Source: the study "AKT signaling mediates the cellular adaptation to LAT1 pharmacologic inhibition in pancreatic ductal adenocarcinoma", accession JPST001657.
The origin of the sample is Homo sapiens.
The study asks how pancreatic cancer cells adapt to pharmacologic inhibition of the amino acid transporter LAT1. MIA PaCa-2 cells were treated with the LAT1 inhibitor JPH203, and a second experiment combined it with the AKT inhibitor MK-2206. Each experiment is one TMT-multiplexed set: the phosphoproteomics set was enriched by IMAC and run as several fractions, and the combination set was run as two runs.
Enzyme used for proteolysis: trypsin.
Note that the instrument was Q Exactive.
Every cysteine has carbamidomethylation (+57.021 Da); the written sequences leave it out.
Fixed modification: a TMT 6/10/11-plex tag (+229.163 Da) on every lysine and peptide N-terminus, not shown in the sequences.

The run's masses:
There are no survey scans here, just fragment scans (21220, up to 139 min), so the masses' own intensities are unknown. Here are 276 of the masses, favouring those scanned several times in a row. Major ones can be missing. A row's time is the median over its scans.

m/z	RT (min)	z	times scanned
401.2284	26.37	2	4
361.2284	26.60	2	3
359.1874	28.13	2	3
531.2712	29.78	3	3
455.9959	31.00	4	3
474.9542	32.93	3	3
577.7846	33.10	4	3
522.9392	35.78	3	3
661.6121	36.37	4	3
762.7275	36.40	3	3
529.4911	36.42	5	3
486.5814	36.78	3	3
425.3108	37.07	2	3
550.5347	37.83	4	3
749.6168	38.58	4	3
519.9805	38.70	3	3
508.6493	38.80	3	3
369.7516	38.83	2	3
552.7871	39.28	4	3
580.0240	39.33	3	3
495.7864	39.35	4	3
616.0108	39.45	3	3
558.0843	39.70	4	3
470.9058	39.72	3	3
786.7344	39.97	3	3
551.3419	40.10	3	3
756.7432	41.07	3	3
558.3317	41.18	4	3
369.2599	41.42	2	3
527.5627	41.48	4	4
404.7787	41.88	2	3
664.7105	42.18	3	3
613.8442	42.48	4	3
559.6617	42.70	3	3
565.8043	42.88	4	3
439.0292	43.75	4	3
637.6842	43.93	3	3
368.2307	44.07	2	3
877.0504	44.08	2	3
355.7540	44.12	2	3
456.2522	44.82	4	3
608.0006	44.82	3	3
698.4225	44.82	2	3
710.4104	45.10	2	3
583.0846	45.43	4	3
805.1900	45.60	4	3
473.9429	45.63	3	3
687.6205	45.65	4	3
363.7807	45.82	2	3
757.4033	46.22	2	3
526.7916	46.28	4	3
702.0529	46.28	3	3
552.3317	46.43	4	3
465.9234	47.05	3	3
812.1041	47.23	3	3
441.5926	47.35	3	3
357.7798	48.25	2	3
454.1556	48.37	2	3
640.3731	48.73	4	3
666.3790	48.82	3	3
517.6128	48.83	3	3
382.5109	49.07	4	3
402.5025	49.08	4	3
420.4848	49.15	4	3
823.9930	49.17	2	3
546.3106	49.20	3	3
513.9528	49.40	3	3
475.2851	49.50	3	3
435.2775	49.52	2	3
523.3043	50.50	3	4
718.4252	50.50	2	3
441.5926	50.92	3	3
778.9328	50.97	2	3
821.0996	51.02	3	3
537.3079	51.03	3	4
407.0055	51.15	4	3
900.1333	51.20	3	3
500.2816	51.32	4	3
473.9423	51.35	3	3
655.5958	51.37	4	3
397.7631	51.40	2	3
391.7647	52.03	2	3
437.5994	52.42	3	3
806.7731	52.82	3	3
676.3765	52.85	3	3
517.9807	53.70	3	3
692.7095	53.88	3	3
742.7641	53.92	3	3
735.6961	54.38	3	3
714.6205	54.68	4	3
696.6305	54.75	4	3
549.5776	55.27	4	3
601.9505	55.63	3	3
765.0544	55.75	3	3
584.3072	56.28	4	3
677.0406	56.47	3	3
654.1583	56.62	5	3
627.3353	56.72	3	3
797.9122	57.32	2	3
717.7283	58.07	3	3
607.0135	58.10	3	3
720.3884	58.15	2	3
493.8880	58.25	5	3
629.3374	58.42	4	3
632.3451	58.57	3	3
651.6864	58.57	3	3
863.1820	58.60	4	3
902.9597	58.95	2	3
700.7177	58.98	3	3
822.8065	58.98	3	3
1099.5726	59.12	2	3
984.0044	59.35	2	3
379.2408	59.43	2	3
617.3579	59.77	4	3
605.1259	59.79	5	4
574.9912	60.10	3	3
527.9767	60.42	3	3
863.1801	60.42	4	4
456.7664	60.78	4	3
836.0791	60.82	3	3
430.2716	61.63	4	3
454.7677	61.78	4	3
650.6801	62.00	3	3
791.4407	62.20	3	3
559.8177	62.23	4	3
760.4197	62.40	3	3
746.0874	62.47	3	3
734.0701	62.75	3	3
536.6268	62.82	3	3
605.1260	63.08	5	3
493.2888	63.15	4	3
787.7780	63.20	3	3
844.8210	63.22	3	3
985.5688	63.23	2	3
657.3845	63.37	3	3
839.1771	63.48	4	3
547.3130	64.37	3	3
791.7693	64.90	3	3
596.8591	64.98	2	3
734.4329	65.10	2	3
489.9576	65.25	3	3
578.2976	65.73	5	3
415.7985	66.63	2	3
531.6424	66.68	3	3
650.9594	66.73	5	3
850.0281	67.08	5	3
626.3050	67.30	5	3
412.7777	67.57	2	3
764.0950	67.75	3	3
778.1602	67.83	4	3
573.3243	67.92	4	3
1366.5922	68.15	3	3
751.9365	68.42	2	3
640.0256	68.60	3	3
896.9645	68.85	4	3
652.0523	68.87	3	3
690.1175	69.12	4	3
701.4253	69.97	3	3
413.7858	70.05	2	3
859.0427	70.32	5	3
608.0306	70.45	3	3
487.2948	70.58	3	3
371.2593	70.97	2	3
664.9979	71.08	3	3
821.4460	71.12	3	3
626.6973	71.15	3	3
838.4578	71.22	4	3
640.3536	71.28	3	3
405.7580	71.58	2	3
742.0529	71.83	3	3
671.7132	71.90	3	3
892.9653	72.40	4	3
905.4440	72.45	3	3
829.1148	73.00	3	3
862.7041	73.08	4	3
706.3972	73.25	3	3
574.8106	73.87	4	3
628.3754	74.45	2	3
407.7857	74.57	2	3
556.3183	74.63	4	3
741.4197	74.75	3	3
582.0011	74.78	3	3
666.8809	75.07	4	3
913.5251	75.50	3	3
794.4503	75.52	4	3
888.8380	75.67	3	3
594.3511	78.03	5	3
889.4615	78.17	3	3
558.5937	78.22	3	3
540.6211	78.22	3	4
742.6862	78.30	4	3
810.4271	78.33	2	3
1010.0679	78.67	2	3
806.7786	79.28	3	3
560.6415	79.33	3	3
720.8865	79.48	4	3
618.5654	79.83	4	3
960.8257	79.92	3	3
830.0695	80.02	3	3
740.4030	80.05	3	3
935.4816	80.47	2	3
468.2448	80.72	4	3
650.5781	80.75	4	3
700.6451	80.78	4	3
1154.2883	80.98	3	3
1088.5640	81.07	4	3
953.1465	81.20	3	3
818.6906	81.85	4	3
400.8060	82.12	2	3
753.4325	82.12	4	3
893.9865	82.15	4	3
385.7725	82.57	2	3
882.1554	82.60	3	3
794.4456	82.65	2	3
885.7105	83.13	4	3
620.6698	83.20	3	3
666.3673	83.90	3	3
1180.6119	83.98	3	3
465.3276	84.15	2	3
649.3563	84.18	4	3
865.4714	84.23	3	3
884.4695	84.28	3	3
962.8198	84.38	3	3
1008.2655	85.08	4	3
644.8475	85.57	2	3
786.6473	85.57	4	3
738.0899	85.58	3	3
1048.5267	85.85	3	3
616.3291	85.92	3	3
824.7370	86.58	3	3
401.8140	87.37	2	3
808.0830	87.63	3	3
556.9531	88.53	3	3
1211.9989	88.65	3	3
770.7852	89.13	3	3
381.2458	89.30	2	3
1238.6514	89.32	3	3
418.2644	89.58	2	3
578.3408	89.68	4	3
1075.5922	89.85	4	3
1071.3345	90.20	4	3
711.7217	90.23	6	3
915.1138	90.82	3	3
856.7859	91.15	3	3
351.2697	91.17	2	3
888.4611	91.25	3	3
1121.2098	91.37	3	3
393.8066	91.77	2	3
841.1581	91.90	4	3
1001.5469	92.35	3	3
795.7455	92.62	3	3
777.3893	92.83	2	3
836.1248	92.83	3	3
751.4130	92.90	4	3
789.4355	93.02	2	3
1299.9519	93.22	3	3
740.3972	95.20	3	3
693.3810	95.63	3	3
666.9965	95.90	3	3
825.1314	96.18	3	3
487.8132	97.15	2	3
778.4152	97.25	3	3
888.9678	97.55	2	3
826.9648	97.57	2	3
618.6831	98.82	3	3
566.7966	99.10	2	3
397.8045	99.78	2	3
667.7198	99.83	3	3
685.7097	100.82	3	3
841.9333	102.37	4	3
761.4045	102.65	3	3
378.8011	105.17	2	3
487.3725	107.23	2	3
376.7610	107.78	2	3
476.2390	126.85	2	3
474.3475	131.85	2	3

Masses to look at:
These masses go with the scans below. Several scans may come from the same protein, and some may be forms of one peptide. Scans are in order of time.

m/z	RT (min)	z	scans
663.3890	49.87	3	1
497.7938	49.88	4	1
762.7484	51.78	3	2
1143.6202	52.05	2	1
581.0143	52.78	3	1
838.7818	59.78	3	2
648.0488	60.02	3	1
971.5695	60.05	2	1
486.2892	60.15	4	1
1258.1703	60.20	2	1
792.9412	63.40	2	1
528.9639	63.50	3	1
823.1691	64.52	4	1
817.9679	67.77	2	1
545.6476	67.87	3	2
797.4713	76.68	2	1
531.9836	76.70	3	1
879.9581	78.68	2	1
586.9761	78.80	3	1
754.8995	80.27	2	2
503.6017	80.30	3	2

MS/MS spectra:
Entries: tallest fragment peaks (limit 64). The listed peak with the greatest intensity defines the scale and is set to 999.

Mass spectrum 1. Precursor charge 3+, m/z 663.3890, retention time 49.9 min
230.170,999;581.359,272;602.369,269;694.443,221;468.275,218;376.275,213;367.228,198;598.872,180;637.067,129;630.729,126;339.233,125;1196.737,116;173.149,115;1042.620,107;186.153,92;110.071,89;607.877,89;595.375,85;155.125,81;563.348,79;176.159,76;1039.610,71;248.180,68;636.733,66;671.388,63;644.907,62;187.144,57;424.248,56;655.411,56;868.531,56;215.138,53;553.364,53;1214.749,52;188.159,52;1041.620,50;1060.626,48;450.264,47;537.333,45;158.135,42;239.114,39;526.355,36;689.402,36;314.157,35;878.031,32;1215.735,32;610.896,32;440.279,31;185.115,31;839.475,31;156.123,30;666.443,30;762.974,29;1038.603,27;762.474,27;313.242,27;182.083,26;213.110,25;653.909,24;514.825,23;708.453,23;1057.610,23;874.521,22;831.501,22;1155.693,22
Top hit: HTIIPAKS(ph)PEK
Match probability: 99%
Next best: nothing close
From: Myoferlin (MYOF, Q9NZM1)
Peak annotations:
ion	m/z
imm H	110.07
int. TI-CO	187.14
int. TI	215.14
cleaved tag	230.17
a1	339.23
b1	367.23
y1	376.28
a2	440.28
b2-H2O	450.26
b2	468.28
y5-H3PO4^2	514.83
int. PAK	526.36
a3	553.36
b3-H2O	563.35
b3	581.36
y7-H3PO4^2	598.87
y3	602.37
precursor-H3PO4^3	630.73
b8-H3PO4^2	644.91
y8-H3PO4^2	655.41
a4	666.44
y4-H3PO4	671.39
b4	694.44
y10-H3PO4^2	762.47
y10-H3PO4^2 isotope	762.97
y7-H3PO4	1196.74

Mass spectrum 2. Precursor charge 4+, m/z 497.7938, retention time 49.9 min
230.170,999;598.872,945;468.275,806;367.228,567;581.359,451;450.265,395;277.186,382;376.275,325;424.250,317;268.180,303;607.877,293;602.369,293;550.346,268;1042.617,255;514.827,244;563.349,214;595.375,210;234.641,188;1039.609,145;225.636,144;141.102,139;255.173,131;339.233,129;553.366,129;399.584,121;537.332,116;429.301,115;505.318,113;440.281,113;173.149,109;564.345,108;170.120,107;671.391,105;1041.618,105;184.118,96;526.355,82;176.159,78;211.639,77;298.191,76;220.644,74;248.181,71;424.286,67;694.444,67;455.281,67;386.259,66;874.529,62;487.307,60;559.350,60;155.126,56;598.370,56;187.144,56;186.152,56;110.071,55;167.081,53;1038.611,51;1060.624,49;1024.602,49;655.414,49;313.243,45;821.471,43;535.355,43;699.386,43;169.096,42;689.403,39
The same neutral mass as scan 1, in a different charge state and at about the same time. The peaks in common include scan 1's b1, b2, b3, b4, y1 and y3.
Top hit: HTIIPAKS(ph)PEK
Match probability: 99%
Next best: nothing close
From: Myoferlin (MYOF, Q9NZM1)
Peak annotations:
ion	m/z
imm H	110.07
int. PA-CO	141.10
int. PA	169.10
b1^2	184.12
b2-H2O^2	225.64
cleaved tag	230.17
b2^2	234.64
a1	339.23
b1	367.23
y1	376.28
int. AK	429.30
a2	440.28
b2-H2O	450.27
b2	468.28
y2-H2O	487.31
y2	505.32
y5-H3PO4^2	514.83
int. PAK	526.36
y6-H3PO4^2	550.35
a3	553.37
b3-H2O	563.35
b3	581.36
y7-H3PO4^2	598.87
y3	602.37
y8-H3PO4^2	655.41
y4-H3PO4	671.39
b4	694.44

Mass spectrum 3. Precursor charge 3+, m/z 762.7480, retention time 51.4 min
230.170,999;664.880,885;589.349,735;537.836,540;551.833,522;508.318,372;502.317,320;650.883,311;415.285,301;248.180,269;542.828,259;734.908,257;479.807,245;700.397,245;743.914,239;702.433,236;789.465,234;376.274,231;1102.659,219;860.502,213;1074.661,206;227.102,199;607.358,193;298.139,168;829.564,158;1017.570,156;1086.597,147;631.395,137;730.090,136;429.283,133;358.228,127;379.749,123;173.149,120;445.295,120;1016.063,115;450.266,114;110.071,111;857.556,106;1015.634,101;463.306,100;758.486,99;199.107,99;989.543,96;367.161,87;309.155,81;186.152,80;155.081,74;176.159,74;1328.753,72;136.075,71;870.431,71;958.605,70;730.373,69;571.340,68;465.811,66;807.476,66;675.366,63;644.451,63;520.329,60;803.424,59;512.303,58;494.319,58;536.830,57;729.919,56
Top hit: GKGGVTGSPEASIS(ph)GSK
Match probability: 75%
Next best: GKGGVTGSPEASISGS(ph)K [10%]; GKGGVTGSPEAS(ph)ISGSK [10%]
From: Neuroblast differentiation-associated protein AHNAK (AHNAK, Q09666)
Peak annotations for the first candidate:
ion	m/z
int. PE-CO	199.11
int. PE	227.10
cleaved tag	230.17
int. PEA	298.14
y1	376.27
b4^2	379.75
int. KG	415.29
b5^2	429.28
y2-H2O	445.30
y2	463.31
b6^2	479.81
y3-H2O	502.32
b7^2	508.32
y3	520.33
b8-H2O^2	542.83
b8^2	551.83
y4-H3PO4	589.35
b2	644.45
b10^2	664.88
b11^2	700.40
y5-H3PO4	702.43
precursor-H3PO4^3	730.09
b12-H2O^2	734.91
b12^2	743.91
b4	758.49
y6-H3PO4	789.47
a5	829.56
b5	857.56
y7-H3PO4	860.50
b6	958.61
y8-H3PO4	989.54
b7	1015.63
a8	1074.66
y9-H3PO4	1086.60
b8	1102.66
b10	1328.75

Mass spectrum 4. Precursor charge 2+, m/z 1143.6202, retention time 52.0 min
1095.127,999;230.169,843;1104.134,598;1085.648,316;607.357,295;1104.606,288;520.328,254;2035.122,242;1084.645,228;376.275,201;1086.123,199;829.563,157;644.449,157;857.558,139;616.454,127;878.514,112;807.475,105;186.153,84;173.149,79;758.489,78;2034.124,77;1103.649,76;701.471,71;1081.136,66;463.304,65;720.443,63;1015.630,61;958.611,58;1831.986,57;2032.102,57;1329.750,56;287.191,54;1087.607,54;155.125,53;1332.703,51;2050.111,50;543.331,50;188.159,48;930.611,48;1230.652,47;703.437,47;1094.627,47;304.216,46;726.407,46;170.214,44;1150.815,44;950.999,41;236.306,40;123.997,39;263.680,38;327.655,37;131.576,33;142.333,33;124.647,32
Top hit: GKGGVTGS(ph)PEASISGSK
Match probability: 99%
Next best: nothing close
From: Neuroblast differentiation-associated protein AHNAK (AHNAK, Q09666)
Peak annotations:
ion	m/z
cleaved tag	230.17
b1	287.19
y1	376.28
y2	463.30
y3	520.33
y4	607.36
a2	616.45
b2	644.45
b3	701.47
y5	720.44
b4	758.49
y6	807.48
a5	829.56
b5	857.56
y7	878.51
a6	930.61
b6	958.61
b7	1015.63
b8-H3PO4	1084.65
precursor-H3PO4^2	1094.63
y9	1104.61
y11-H3PO4	1230.65

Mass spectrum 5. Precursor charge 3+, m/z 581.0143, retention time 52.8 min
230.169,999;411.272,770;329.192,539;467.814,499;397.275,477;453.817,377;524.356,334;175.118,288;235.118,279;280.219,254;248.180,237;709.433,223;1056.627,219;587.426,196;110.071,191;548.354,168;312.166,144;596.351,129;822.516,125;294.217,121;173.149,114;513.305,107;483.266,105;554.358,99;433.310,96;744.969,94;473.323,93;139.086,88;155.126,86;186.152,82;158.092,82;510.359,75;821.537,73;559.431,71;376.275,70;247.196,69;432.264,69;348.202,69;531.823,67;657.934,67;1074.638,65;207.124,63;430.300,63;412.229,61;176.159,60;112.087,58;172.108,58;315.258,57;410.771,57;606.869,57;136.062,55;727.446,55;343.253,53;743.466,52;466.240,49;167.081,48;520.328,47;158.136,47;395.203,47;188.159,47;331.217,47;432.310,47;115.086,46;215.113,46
Top hit: KPHIIIAT(ph)PGR
Match probability: 99%
Next best: nothing close
From: Probable ATP-dependent RNA helicase DDX47 (DDX47, Q9H0S4)
Peak annotations:
ion	m/z
imm H	110.07
imm R-NH3	112.09
y1-NH3	158.09
y1	175.12
int. PH-CO	207.12
y2-NH3	215.11
cleaved tag	230.17
int. PH	235.12
b1^2	294.22
y3-NH3	312.17
y3	329.19
int. PHI	348.20
y7-H2O^2	395.20
b3^2	411.27
y4-H3PO4	412.23
b4^2	467.81
y5-H3PO4	483.27
b5^2	524.36
precursor-H3PO4^3	548.35
a1	559.43
b1	587.43
y6-H3PO4	596.35
b8-H3PO4^2	657.93
y7-H3PO4	709.43
b3	821.54
y8-H3PO4	822.52
y10-H3PO4	1056.63

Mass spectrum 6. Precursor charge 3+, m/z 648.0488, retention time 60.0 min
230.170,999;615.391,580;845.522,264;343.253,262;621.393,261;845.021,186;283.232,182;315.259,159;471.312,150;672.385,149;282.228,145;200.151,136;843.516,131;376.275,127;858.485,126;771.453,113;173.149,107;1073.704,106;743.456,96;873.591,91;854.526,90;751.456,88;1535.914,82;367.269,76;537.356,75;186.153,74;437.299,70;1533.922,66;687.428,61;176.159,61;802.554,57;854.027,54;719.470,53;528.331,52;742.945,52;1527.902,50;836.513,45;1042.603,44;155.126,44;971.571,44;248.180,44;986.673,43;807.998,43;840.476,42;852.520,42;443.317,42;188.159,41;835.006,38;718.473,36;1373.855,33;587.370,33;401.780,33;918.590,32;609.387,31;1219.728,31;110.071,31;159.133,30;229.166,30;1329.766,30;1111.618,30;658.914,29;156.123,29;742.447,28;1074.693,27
Top hit: LQGSGVSLAS(ph)KK
Match probability: 99%
Next best: nothing close
From: Neuroblast differentiation-associated protein AHNAK (AHNAK, Q09666)
Peak annotations:
ion	m/z
cleaved tag	230.17
a1	315.26
b1	343.25
y2^2	367.27
y1	376.28
y3-H3PO4^2	401.78
y4-H3PO4^2	437.30
a2	443.32
b2	471.31
b3	528.33
y6-H3PO4^2	537.36
precursor-H3PO4^3	615.39
y9-H3PO4^2	658.91
b5	672.39
y10-H3PO4^2	687.43
a6	743.46
y11-H3PO4^2	751.46
b6	771.45
y3-H3PO4	802.55
b7-H2O	840.48
b7	858.49
y4-H3PO4	873.59
b8	971.57
y5-H3PO4	986.67
b9	1042.60
y6-H3PO4	1073.70
b10-H3PO4	1111.62
y10-H3PO4	1373.86

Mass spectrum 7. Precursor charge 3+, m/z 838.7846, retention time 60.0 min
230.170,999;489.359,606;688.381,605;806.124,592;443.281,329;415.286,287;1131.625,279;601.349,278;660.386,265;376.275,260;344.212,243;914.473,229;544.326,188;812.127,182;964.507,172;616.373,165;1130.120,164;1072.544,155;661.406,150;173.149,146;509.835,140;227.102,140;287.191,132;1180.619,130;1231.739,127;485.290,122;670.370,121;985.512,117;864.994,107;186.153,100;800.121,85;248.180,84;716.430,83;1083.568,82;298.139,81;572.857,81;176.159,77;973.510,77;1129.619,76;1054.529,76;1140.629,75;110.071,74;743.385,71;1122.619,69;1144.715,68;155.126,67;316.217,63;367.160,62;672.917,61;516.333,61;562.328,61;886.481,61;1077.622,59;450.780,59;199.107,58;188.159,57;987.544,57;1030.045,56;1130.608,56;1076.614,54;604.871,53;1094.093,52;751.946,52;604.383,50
Top hit: GGVTGSPEASISGS(ph)KGDLK
Match probability: 95%
Next best: nothing close
From: Neuroblast differentiation-associated protein AHNAK (AHNAK, Q09666)
Peak annotations:
ion	m/z
int. PE-CO	199.11
int. PE	227.10
cleaved tag	230.17
b1	287.19
int. PEA	298.14
a2	316.22
b2	344.21
y1	376.28
a3	415.29
b3	443.28
y2	489.36
y5^2	509.84
a4	516.33
b4	544.33
y7-H3PO4^2	572.86
b5	601.35
y3	604.38
y8-H3PO4^2	616.37
a6	660.39
y4	661.41
b6-H2O	670.37
y9-H3PO4^2	672.92
b6	688.38
y10-H3PO4^2	716.43
y18^3	743.39
y11-H3PO4^2	751.95
precursor-H3PO4^3	806.12
y13-H3PO4^2	864.99
a8	886.48
b8	914.47
b17-H3PO4^2	964.51
b9	985.51
y16-H3PO4^2	987.54
b10-H2O	1054.53
b10	1072.54
y7-H3PO4	1144.72
y8-H3PO4	1231.74

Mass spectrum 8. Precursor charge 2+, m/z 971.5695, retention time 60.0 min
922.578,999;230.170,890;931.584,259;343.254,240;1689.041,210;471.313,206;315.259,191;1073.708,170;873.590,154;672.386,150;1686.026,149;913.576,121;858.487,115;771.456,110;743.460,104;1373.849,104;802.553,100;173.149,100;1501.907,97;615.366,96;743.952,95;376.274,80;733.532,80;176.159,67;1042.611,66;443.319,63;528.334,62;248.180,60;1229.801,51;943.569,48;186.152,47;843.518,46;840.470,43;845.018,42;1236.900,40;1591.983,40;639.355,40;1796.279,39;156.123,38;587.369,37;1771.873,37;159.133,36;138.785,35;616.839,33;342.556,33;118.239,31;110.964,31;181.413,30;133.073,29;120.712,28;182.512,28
The same neutral mass as scan 6, at another charge and at about the same time. Recurring here: scan 6's b1, b2, b3, b5, b6, b7, b9 and y1.
Top hit: LQGSGVSLAS(ph)KK
Match probability: 99%
Next best: nothing close
From: Neuroblast differentiation-associated protein AHNAK (AHNAK, Q09666)
Peak annotations:
ion	m/z
cleaved tag	230.17
a1	315.26
b1	343.25
y1	376.27
a2	443.32
b2	471.31
b3	528.33
a4	587.37
b4	615.37
b5	672.39
y2	733.53
a6	743.46
b6	771.46
y3-H3PO4	802.55
b7-H2O	840.47
b7	858.49
y4-H3PO4	873.59
precursor-H3PO4^2	922.58
b9	1042.61
y6-H3PO4	1073.71
y8-H3PO4	1229.80
y10-H3PO4	1373.85
y11-H3PO4	1501.91

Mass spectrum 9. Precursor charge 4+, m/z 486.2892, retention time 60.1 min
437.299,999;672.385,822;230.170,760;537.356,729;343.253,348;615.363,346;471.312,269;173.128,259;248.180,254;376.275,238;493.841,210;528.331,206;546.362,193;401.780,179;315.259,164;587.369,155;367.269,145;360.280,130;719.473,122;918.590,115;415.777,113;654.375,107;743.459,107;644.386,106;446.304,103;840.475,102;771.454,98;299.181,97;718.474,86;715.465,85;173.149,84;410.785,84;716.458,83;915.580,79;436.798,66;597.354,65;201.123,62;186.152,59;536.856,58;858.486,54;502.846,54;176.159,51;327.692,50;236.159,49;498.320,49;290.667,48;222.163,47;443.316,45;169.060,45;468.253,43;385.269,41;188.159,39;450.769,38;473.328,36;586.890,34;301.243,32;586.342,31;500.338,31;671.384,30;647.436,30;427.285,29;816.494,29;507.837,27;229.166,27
Same neutral mass as scan 6, at another charge and at about the same time. Recurring here: scan 6's b1, b2, b3, b5, b6, b7, y1 and y2^2.
Top hit: LQGSGVSLAS(ph)KK
Match probability: 99%
Next best: nothing close
From: Neuroblast differentiation-associated protein AHNAK (AHNAK, Q09666)
Peak annotations:
ion	m/z
int. SL-CO	173.13
int. SL	201.12
cleaved tag	230.17
a1	315.26
b1	343.25
y2^2	367.27
y1	376.28
y3-H3PO4^2	401.78
y4-H3PO4^2	437.30
a2	443.32
y3^2	450.77
b2	471.31
y5-H3PO4^2	493.84
a3	500.34
b3	528.33
y6-H3PO4^2	537.36
y6^2	586.34
y7-H3PO4^2	586.89
a4	587.37
b4-H2O	597.35
b4	615.36
b5-H2O	654.38
b5	672.39
a6	743.46
b6	771.45
b7-H2O	840.48
b7	858.49

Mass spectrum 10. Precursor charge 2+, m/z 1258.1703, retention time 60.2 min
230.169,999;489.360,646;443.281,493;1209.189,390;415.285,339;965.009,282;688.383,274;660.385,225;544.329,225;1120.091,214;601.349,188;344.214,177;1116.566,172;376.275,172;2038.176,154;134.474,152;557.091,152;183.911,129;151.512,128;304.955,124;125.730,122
Top hit: GGVTGSPEASISGS(ph)KGDLK picked at isotope +1
Match probability: 30%
Next best: GGVTGSPEASIS(ph)GSKGDLK picked at isotope +1 [30%]; GGVTGSPEAS(ph)ISGSKGDLK picked at isotope +1 [25%]; something else [15%]
From: Neuroblast differentiation-associated protein AHNAK (AHNAK, Q09666)
Peak annotations for the first candidate:
ion	m/z
cleaved tag	230.17
b2	344.21
y1	376.28
a3	415.29
b3	443.28
y2	489.36
b4	544.33
b5	601.35
a6	660.39
b6	688.38

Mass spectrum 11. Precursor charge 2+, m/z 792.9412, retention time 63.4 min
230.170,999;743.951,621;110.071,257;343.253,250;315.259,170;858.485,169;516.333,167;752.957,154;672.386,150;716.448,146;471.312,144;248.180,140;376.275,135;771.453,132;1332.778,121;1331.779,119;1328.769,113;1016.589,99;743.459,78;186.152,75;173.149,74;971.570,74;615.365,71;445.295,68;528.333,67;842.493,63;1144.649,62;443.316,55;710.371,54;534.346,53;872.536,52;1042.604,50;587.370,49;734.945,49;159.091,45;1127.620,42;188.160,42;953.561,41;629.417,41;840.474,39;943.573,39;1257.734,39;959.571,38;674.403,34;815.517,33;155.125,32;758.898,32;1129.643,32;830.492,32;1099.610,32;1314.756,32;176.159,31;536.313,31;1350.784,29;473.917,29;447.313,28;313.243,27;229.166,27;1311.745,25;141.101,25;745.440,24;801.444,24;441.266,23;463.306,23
Compared with scan 8, the neutral mass is about 357.26 Da lighter. Recurring here: scan 8's b2, b3, b4, b5, b6, b7, b9 and y1.
Top hit: LQGSGVSLAS(ph)K
Match probability: 99%
Next best: nothing close
From: Neuroblast differentiation-associated protein AHNAK (AHNAK, Q09666)
Peak annotations:
ion	m/z
cleaved tag	230.17
a1	315.26
b1	343.25
y1	376.28
a2	443.32
y2-H3PO4	445.30
b2	471.31
y3-H3PO4	516.33
b3	528.33
a4	587.37
b4	615.37
y4-H3PO4	629.42
b5	672.39
y4-NH3	710.37
y5-H3PO4	716.45
a6	743.46
precursor-H3PO4^2	743.95
b6	771.45
y6-H3PO4	815.52
a7	830.49
b7-H2O	840.47
b7	858.49
y7-H3PO4	872.54
a8	943.57
b8-H2O	953.56
y8-H3PO4	959.57
b8	971.57
y9-H3PO4	1016.59
b9	1042.60
y10-H3PO4	1144.65

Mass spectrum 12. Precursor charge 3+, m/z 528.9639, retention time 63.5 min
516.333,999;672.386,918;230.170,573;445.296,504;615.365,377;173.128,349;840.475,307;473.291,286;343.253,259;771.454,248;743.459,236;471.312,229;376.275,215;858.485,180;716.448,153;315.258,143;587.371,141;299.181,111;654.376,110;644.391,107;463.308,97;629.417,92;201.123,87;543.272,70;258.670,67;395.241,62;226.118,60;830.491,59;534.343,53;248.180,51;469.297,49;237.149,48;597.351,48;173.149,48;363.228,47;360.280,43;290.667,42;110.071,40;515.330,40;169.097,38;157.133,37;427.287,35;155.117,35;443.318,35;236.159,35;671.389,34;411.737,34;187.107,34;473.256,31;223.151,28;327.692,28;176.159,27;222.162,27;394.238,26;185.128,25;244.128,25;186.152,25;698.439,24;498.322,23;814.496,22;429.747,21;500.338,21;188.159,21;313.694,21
Same neutral mass as scan 11, in a different charge state and at about the same time. Shared peaks include that scan's b1, b2, b4, b5, b6, b7 and y1.
Top hit: LQGSGVSLAS(ph)K
Match probability: 99%
Next best: nothing close
From: Neuroblast differentiation-associated protein AHNAK (AHNAK, Q09666)
Peak annotations:
ion	m/z
int. LA-CO	157.13
int. VS-H2O	169.10
int. SL-CO	173.13
int. LA	185.13
int. VS	187.11
int. SL	201.12
y2-H3PO4^2	223.15
int. SGV-H2O	226.12
cleaved tag	230.17
int. SGV	244.13
y3-H3PO4^2	258.67
a1	315.26
b1	343.25
y1	376.28
a2	443.32
y2-H3PO4	445.30
b2	471.31
a3	500.34
y3-H3PO4	516.33
y2	543.27
a4	587.37
b4-H2O	597.35
b4	615.37
y4-H3PO4	629.42
a5	644.39
b5-H2O	654.38
b5	672.39
y5-H3PO4	716.45
a6	743.46
b6	771.45
a7	830.49
b7-H2O	840.48
b7	858.49

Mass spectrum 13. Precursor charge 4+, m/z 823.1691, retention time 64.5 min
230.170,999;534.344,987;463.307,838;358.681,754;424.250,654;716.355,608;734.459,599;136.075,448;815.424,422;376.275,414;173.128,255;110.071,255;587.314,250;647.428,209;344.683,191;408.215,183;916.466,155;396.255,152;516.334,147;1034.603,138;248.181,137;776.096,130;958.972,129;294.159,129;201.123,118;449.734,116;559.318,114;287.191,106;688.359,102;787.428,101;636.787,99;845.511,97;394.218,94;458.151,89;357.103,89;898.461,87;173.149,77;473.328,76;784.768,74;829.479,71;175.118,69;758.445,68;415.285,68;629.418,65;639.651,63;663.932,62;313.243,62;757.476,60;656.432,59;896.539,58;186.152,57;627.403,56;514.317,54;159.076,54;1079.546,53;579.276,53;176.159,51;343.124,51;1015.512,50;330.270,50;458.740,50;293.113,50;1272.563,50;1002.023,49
Top hit: GHYEVTGS(ph)DDETGKLQGSGVSLASK
Match probability: 95%
Next best: nothing close
From: Neuroblast differentiation-associated protein AHNAK (AHNAK, Q09666)
Peak annotations:
ion	m/z
imm H	110.07
imm Y	136.08
int. TG	159.08
int. VT-CO	173.13
int. VT	201.12
cleaved tag	230.17
b1	287.19
int. YE	293.11
b3^2	294.16
b4^2	358.68
y1	376.28
a2	396.26
b5^2	408.22
int. GK	415.29
b2	424.25
b6-H2O^2	449.73
b6^2	458.74
y2	463.31
y3-H2O	516.33
y3	534.34
a3	559.32
b9-H3PO4^2	579.28
b3	587.31
y4-H2O	629.42
b10-H3PO4^2	636.79
y4	647.43
int. GKLQ	656.43
a4	688.36
b4	716.36
y5	734.46
a5	787.43
b5	815.42
y13^2	845.51
b6-H2O	898.46
b6	916.47
b14-H3PO4^2	958.97
b15-H3PO4^2	1015.51
y9	1034.60
b16-H3PO4^2	1079.55
b10-H3PO4	1272.56

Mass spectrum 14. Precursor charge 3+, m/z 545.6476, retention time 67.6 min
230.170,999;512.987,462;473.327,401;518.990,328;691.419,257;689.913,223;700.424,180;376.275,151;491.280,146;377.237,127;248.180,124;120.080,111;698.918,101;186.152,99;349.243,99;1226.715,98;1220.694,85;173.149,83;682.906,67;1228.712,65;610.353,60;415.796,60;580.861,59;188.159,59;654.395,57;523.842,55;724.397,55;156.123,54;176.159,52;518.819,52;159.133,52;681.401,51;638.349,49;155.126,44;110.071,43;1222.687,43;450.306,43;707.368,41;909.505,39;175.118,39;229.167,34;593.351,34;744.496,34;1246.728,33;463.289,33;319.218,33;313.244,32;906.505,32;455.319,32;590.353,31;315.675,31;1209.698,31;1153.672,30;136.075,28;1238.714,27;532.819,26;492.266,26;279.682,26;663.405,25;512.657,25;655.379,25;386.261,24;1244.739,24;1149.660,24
Top hit: FNFS(ph)KPK
Match probability: 99%
Next best: nothing close
From: Neuroblast differentiation-associated protein AHNAK (AHNAK, Q09666)
Peak annotations:
ion	m/z
imm F	120.08
cleaved tag	230.17
a1	349.24
y1	376.28
b1	377.24
y3^2	415.80
y4-H3PO4^2	450.31
y2-H2O	455.32
a2	463.29
y2	473.33
b2	491.28
precursor-H3PO4^3	512.99
y5-H3PO4^2	523.84
b5-H3PO4^2	532.82
y6-H3PO4^2	580.86
a3	610.35
b3	638.35
b4-H3PO4	707.37

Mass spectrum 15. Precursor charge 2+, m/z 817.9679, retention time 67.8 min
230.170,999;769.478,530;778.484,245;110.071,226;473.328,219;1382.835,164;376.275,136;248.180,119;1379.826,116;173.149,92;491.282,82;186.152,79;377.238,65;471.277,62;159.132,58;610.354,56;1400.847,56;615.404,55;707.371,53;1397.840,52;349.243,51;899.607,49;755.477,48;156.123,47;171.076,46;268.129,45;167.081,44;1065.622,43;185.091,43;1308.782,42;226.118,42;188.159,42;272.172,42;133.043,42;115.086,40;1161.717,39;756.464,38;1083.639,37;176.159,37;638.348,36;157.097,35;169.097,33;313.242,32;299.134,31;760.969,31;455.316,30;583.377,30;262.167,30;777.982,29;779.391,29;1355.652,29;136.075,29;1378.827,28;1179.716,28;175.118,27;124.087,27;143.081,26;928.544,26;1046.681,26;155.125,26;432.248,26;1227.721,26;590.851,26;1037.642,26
Same neutral mass as scan 14, at another charge and at about the same time. Shared peaks include scan 14's b1, b2, b3, y1 and y2.
Top hit: FNFS(ph)KPK
Match probability: 99%
Next best: nothing close
From: Neuroblast differentiation-associated protein AHNAK (AHNAK, Q09666)
Peak annotations:
ion	m/z
cleaved tag	230.17
a1	349.24
y1	376.28
b1	377.24
y2-H2O	455.32
y2	473.33
b2	491.28
a3	610.35
b3	638.35
b4-H3PO4	707.37
y4-H3PO4	899.61
y5-H3PO4	1046.68

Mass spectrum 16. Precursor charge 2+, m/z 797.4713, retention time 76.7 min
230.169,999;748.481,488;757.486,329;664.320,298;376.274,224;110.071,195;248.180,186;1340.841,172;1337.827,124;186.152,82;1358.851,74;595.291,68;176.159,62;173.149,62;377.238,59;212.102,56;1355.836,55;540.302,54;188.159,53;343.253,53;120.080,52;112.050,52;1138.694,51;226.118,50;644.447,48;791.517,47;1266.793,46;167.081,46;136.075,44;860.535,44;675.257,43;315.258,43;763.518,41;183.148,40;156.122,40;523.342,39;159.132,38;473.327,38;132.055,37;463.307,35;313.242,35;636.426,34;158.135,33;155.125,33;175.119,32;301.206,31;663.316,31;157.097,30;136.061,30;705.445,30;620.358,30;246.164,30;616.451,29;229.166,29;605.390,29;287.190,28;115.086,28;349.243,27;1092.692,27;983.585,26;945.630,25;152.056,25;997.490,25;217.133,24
Top hit: GKFS(ph)LFK
Match probability: 99%
Next best: nothing close
From: Neuroblast differentiation-associated protein AHNAK (AHNAK, Q09666)
Peak annotations:
ion	m/z
imm F	120.08
cleaved tag	230.17
b1	287.19
y1	376.27
y2	523.34
y6-H3PO4^2	605.39
a2	616.45
y3	636.43
b2	644.45
y4-H3PO4	705.45
precursor-H3PO4^2	748.48
a3	763.52
b3	791.52
b4-H3PO4	860.54

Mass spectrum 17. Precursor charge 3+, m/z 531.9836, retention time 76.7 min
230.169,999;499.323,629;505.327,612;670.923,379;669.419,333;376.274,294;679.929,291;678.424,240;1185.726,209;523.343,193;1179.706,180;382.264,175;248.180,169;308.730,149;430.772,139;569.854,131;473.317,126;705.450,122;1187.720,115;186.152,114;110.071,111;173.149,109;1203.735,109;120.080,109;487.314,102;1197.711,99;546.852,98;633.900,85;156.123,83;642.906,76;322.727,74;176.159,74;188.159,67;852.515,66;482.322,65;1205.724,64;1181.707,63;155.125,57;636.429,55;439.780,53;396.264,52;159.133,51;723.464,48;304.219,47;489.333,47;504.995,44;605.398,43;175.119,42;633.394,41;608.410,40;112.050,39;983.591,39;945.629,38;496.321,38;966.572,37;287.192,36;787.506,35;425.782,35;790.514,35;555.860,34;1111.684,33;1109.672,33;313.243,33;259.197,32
Same neutral mass as scan 16, at another charge and at about the same time. The peaks in common include that scan's b1, y1, y2 and y3.
Top hit: GKFS(ph)LFK
Match probability: 99%
Next best: nothing close
From: Neuroblast differentiation-associated protein AHNAK (AHNAK, Q09666)
Peak annotations:
ion	m/z
imm F	120.08
cleaved tag	230.17
a1	259.20
b1	287.19
b2^2	322.73
y1	376.27
b3^2	396.26
b4-H3PO4^2	430.77
b5-H3PO4^2	487.31
precursor-H3PO4^3	499.32
y2	523.34
y6-H3PO4^2	605.40
y3	636.43
y4-H3PO4	705.45
y5-H3PO4	852.52

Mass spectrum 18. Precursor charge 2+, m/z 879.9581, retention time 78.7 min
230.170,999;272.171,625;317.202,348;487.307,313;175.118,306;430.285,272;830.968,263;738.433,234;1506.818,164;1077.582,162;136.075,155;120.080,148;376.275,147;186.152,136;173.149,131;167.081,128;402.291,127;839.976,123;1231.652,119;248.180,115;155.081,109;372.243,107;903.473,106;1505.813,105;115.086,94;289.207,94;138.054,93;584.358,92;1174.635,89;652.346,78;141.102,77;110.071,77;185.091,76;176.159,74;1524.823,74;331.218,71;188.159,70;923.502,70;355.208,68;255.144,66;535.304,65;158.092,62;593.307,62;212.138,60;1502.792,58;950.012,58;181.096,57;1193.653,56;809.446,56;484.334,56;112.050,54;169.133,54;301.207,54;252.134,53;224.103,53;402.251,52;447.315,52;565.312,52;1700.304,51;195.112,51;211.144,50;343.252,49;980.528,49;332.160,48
Top hit: SLGPPGPPFNIT(ph)PR
Match probability: 99%
Next best: nothing close
From: Myoferlin (MYOF, Q9NZM1)
Peak annotations:
ion	m/z
imm F	120.08
int. GP	155.08
y1-NH3	158.09
y1	175.12
int. PP	195.11
cleaved tag	230.17
int. GPP	252.13
y2-NH3	255.14
y2	272.17
a1	289.21
b1	317.20
y3-H3PO4	355.21
a2	402.29
b2	430.29
b3	487.31
b4	584.36
int. PPGPPF	593.31
b6	738.43
precursor-H3PO4^2	830.97
y8-H3PO4	923.50
y9-H3PO4	980.53
y10-H3PO4	1077.58
y11-H3PO4	1174.64
b10	1193.65
y12-H3PO4	1231.65

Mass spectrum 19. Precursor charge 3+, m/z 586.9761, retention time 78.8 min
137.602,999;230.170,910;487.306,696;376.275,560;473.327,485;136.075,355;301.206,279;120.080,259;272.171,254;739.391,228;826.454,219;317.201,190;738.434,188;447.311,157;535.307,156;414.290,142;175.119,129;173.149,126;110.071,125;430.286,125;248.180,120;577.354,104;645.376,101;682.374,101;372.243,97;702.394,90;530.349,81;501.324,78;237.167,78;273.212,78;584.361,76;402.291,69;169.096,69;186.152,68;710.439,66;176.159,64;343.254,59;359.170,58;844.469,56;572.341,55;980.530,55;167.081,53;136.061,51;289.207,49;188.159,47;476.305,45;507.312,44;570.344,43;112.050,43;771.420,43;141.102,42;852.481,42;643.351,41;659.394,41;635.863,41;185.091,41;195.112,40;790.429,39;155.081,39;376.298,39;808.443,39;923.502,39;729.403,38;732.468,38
The same neutral mass as scan 18, in a different charge state and at about the same time. Recurring here: that scan's b1, b2, b3, b4, b6, y1 and y2.
Top hit: SLGPPGPPFNIT(ph)PR
Match probability: 99%
Next best: nothing close
From: Myoferlin (MYOF, Q9NZM1)
Peak annotations:
ion	m/z
imm F	120.08
y1	175.12
cleaved tag	230.17
y2	272.17
a1	289.21
b1	317.20
int. PFN	359.17
a2	402.29
b2	430.29
b3	487.31
b4	584.36
a6	710.44
y6-H3PO4	729.40
b6	738.43
y7-H3PO4	826.45
y8-H3PO4	923.50
y9-H3PO4	980.53

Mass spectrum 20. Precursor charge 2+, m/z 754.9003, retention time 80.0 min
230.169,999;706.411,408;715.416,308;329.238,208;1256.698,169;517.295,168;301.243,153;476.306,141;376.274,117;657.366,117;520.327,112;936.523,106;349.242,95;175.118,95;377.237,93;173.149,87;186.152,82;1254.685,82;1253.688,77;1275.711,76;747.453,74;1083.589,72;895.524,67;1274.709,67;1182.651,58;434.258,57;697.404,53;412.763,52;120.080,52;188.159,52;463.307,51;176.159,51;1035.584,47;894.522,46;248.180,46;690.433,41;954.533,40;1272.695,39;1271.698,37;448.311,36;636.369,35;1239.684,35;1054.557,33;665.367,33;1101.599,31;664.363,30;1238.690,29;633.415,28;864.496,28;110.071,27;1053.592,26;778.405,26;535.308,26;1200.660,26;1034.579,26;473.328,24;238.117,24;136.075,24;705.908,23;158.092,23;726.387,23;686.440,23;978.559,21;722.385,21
Top hit: FGT(ph)FGGLGSK
Match probability: 99%
Next best: nothing close
From: Neuroblast differentiation-associated protein AHNAK (AHNAK, Q09666)
Peak annotations:
ion	m/z
imm F	120.08
cleaved tag	230.17
a1	349.24
y1	376.27
b1	377.24
b2	434.26
y2	463.31
b3-H3PO4	517.30
y3	520.33
y4	633.42
b4-H3PO4	664.36
y5	690.43
precursor-H3PO4^2	705.91
y6	747.45
b6-H3PO4	778.41
y7	894.52
y9-H3PO4	1034.58

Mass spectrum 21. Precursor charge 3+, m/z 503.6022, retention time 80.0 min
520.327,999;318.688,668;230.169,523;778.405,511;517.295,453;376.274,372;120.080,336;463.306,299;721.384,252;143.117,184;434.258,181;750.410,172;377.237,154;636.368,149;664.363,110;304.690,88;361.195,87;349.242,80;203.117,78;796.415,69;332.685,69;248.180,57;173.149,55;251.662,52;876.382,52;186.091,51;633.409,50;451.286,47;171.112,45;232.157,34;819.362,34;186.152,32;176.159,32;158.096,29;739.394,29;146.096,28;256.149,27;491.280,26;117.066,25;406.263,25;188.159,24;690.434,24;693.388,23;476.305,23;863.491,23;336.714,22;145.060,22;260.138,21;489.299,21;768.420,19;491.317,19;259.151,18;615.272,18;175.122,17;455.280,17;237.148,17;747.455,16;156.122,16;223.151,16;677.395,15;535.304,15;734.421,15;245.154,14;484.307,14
The same neutral mass as scan 20, in a different charge state and at about the same time. Shared peaks include that scan's b1, b2, y1, y2, y3, y4, y5 and y6.
Top hit: FGT(ph)FGGLGSK
Match probability: 99%
Next best: nothing close
From: Neuroblast differentiation-associated protein AHNAK (AHNAK, Q09666)
Peak annotations:
ion	m/z
int. GS-CO	117.07
imm F	120.08
int. GL-CO	143.12
int. GS	145.06
int. GL	171.11
y2-H2O^2	223.15
cleaved tag	230.17
y2^2	232.16
y3-H2O^2	251.66
y5-H2O^2	336.71
a1	349.24
y1	376.27
b1	377.24
a2	406.26
b2	434.26
y2	463.31
b3-H3PO4	517.30
y3	520.33
b3	615.27
y4	633.41
b4-H3PO4	664.36
y5	690.43
b5-H3PO4	721.38
y6	747.46
b6-H3PO4	778.41
b5	819.36
b6	876.38

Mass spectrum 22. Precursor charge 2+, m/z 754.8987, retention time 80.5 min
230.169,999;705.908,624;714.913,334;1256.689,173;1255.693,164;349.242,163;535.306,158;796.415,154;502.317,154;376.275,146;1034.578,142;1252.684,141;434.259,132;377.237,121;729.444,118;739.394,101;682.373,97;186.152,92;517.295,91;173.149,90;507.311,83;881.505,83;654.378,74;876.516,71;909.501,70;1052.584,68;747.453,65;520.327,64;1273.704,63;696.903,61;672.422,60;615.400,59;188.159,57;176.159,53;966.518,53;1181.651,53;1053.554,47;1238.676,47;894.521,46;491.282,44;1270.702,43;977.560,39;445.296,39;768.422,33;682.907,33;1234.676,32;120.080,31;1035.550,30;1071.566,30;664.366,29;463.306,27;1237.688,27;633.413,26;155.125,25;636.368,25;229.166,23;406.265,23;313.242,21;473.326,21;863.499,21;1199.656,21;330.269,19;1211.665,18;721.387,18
The same neutral mass as scan 21, in a different charge state. A modification may sit on another residue here, which would move the fragments between the two sites. Shared peaks include scan 21's b1, b2 and y1.
Top hit: FGTFGGLGS(ph)K
Match probability: 99%
Next best: nothing close
From: Neuroblast differentiation-associated protein AHNAK (AHNAK, Q09666)
Peak annotations:
ion	m/z
imm F	120.08
cleaved tag	230.17
a1	349.24
y1	376.28
b1	377.24
a2	406.27
b2	434.26
y2-H3PO4	445.30
y3-H3PO4	502.32
a3	507.31
b3-H2O	517.30
b3	535.31
y4-H3PO4	615.40
a4	654.38
b4-H2O	664.37
y5-H3PO4	672.42
b4	682.37
precursor-H3PO4^2	705.91
b5-H2O	721.39
y6-H3PO4	729.44
b5	739.39
a6	768.42
b6	796.42
y7-H3PO4	876.52
a7	881.51
b7	909.50
b8	966.52
y8-H3PO4	977.56
y9-H3PO4	1034.58
b9-H3PO4	1035.55

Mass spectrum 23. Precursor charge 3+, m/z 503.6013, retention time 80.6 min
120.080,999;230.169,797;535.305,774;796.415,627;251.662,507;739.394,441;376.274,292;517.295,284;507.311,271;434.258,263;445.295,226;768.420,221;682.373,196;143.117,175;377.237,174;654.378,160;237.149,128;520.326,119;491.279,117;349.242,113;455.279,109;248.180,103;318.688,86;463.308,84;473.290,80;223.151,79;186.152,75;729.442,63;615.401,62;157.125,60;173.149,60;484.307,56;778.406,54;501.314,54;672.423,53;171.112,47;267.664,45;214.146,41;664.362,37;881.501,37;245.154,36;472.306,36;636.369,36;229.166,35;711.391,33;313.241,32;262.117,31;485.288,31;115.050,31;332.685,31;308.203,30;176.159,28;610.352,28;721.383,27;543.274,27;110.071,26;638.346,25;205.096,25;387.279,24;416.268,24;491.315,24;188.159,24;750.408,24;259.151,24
The same neutral mass as scan 22, at another charge and at about the same time. Recurring here: that scan's b1, b2, b3, b4, b5, b6 and y1.
Top hit: FGTFGGLGS(ph)K
Match probability: 99%
Next best: nothing close
From: Neuroblast differentiation-associated protein AHNAK (AHNAK, Q09666)
Peak annotations:
ion	m/z
int. GG	115.05
imm F	120.08
int. GL-CO	143.12
int. GL	171.11
int. FG	205.10
y2-H3PO4^2	223.15
cleaved tag	230.17
y3-H3PO4^2	251.66
int. FGG	262.12
y4-H3PO4^2	308.20
a1	349.24
y1	376.27
b1	377.24
b2	434.26
y2-H3PO4	445.30
a3	507.31
b3-H2O	517.30
b3	535.31
y2	543.27
y4-H3PO4	615.40
a4	654.38
b4-H2O	664.36
y5-H3PO4	672.42
b4	682.37
b5-H2O	721.38
y6-H3PO4	729.44
b5	739.39
a6	768.42
b6-H2O	778.41
b6	796.42

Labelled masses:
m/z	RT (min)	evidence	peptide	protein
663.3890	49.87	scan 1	HTIIPAKS(ph)PEK	MYOF
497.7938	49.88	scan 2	HTIIPAKS(ph)PEK	MYOF
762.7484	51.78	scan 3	GKGGVTGSPEASIS(ph)GSK (site uncertain)	AHNAK
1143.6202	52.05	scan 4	GKGGVTGS(ph)PEASISGSK	AHNAK
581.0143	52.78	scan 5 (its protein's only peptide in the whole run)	KPHIIIAT(ph)PGR	DDX47 (rests on one peptide)
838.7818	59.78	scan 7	GGVTGSPEASISGS(ph)KGDLK	AHNAK
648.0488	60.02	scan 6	LQGSGVSLAS(ph)KK	AHNAK
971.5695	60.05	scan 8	LQGSGVSLAS(ph)KK	AHNAK
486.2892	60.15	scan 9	LQGSGVSLAS(ph)KK	AHNAK
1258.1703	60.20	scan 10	GGVTGSPEASISGS(ph)KGDLK picked at isotope +1 (site uncertain)	AHNAK
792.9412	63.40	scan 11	LQGSGVSLAS(ph)K	AHNAK
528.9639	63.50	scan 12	LQGSGVSLAS(ph)K	AHNAK
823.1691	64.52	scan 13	GHYEVTGS(ph)DDETGKLQGSGVSLASK	AHNAK
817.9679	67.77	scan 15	FNFS(ph)KPK	AHNAK
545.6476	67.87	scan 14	FNFS(ph)KPK	AHNAK
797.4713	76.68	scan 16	GKFS(ph)LFK	AHNAK
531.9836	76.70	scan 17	GKFS(ph)LFK	AHNAK
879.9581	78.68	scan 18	SLGPPGPPFNIT(ph)PR	MYOF
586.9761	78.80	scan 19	SLGPPGPPFNIT(ph)PR	MYOF
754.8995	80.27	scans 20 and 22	FGT(ph)FGGLGSK	AHNAK
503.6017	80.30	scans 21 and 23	FGT(ph)FGGLGSK	AHNAK

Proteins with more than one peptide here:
- Scans 1, 2, 18 and 19: 2 peptides of Myoferlin (MYOF, Q9NZM1). These scans cover residues 1770-1783 and 1908-1918 of its 2061 residues.
- Scans 3, 4, 6, 7, 8, 9, 10, 11, 12, 13, 14, 15, 16, 17, 20, 21, 22 and 23: 8 peptides of Neuroblast differentiation-associated protein AHNAK (AHNAK, Q09666). These scans cover residues 5717-5744, 5766-5772, 5822-5831 and 5834-5859 of its 5890 residues.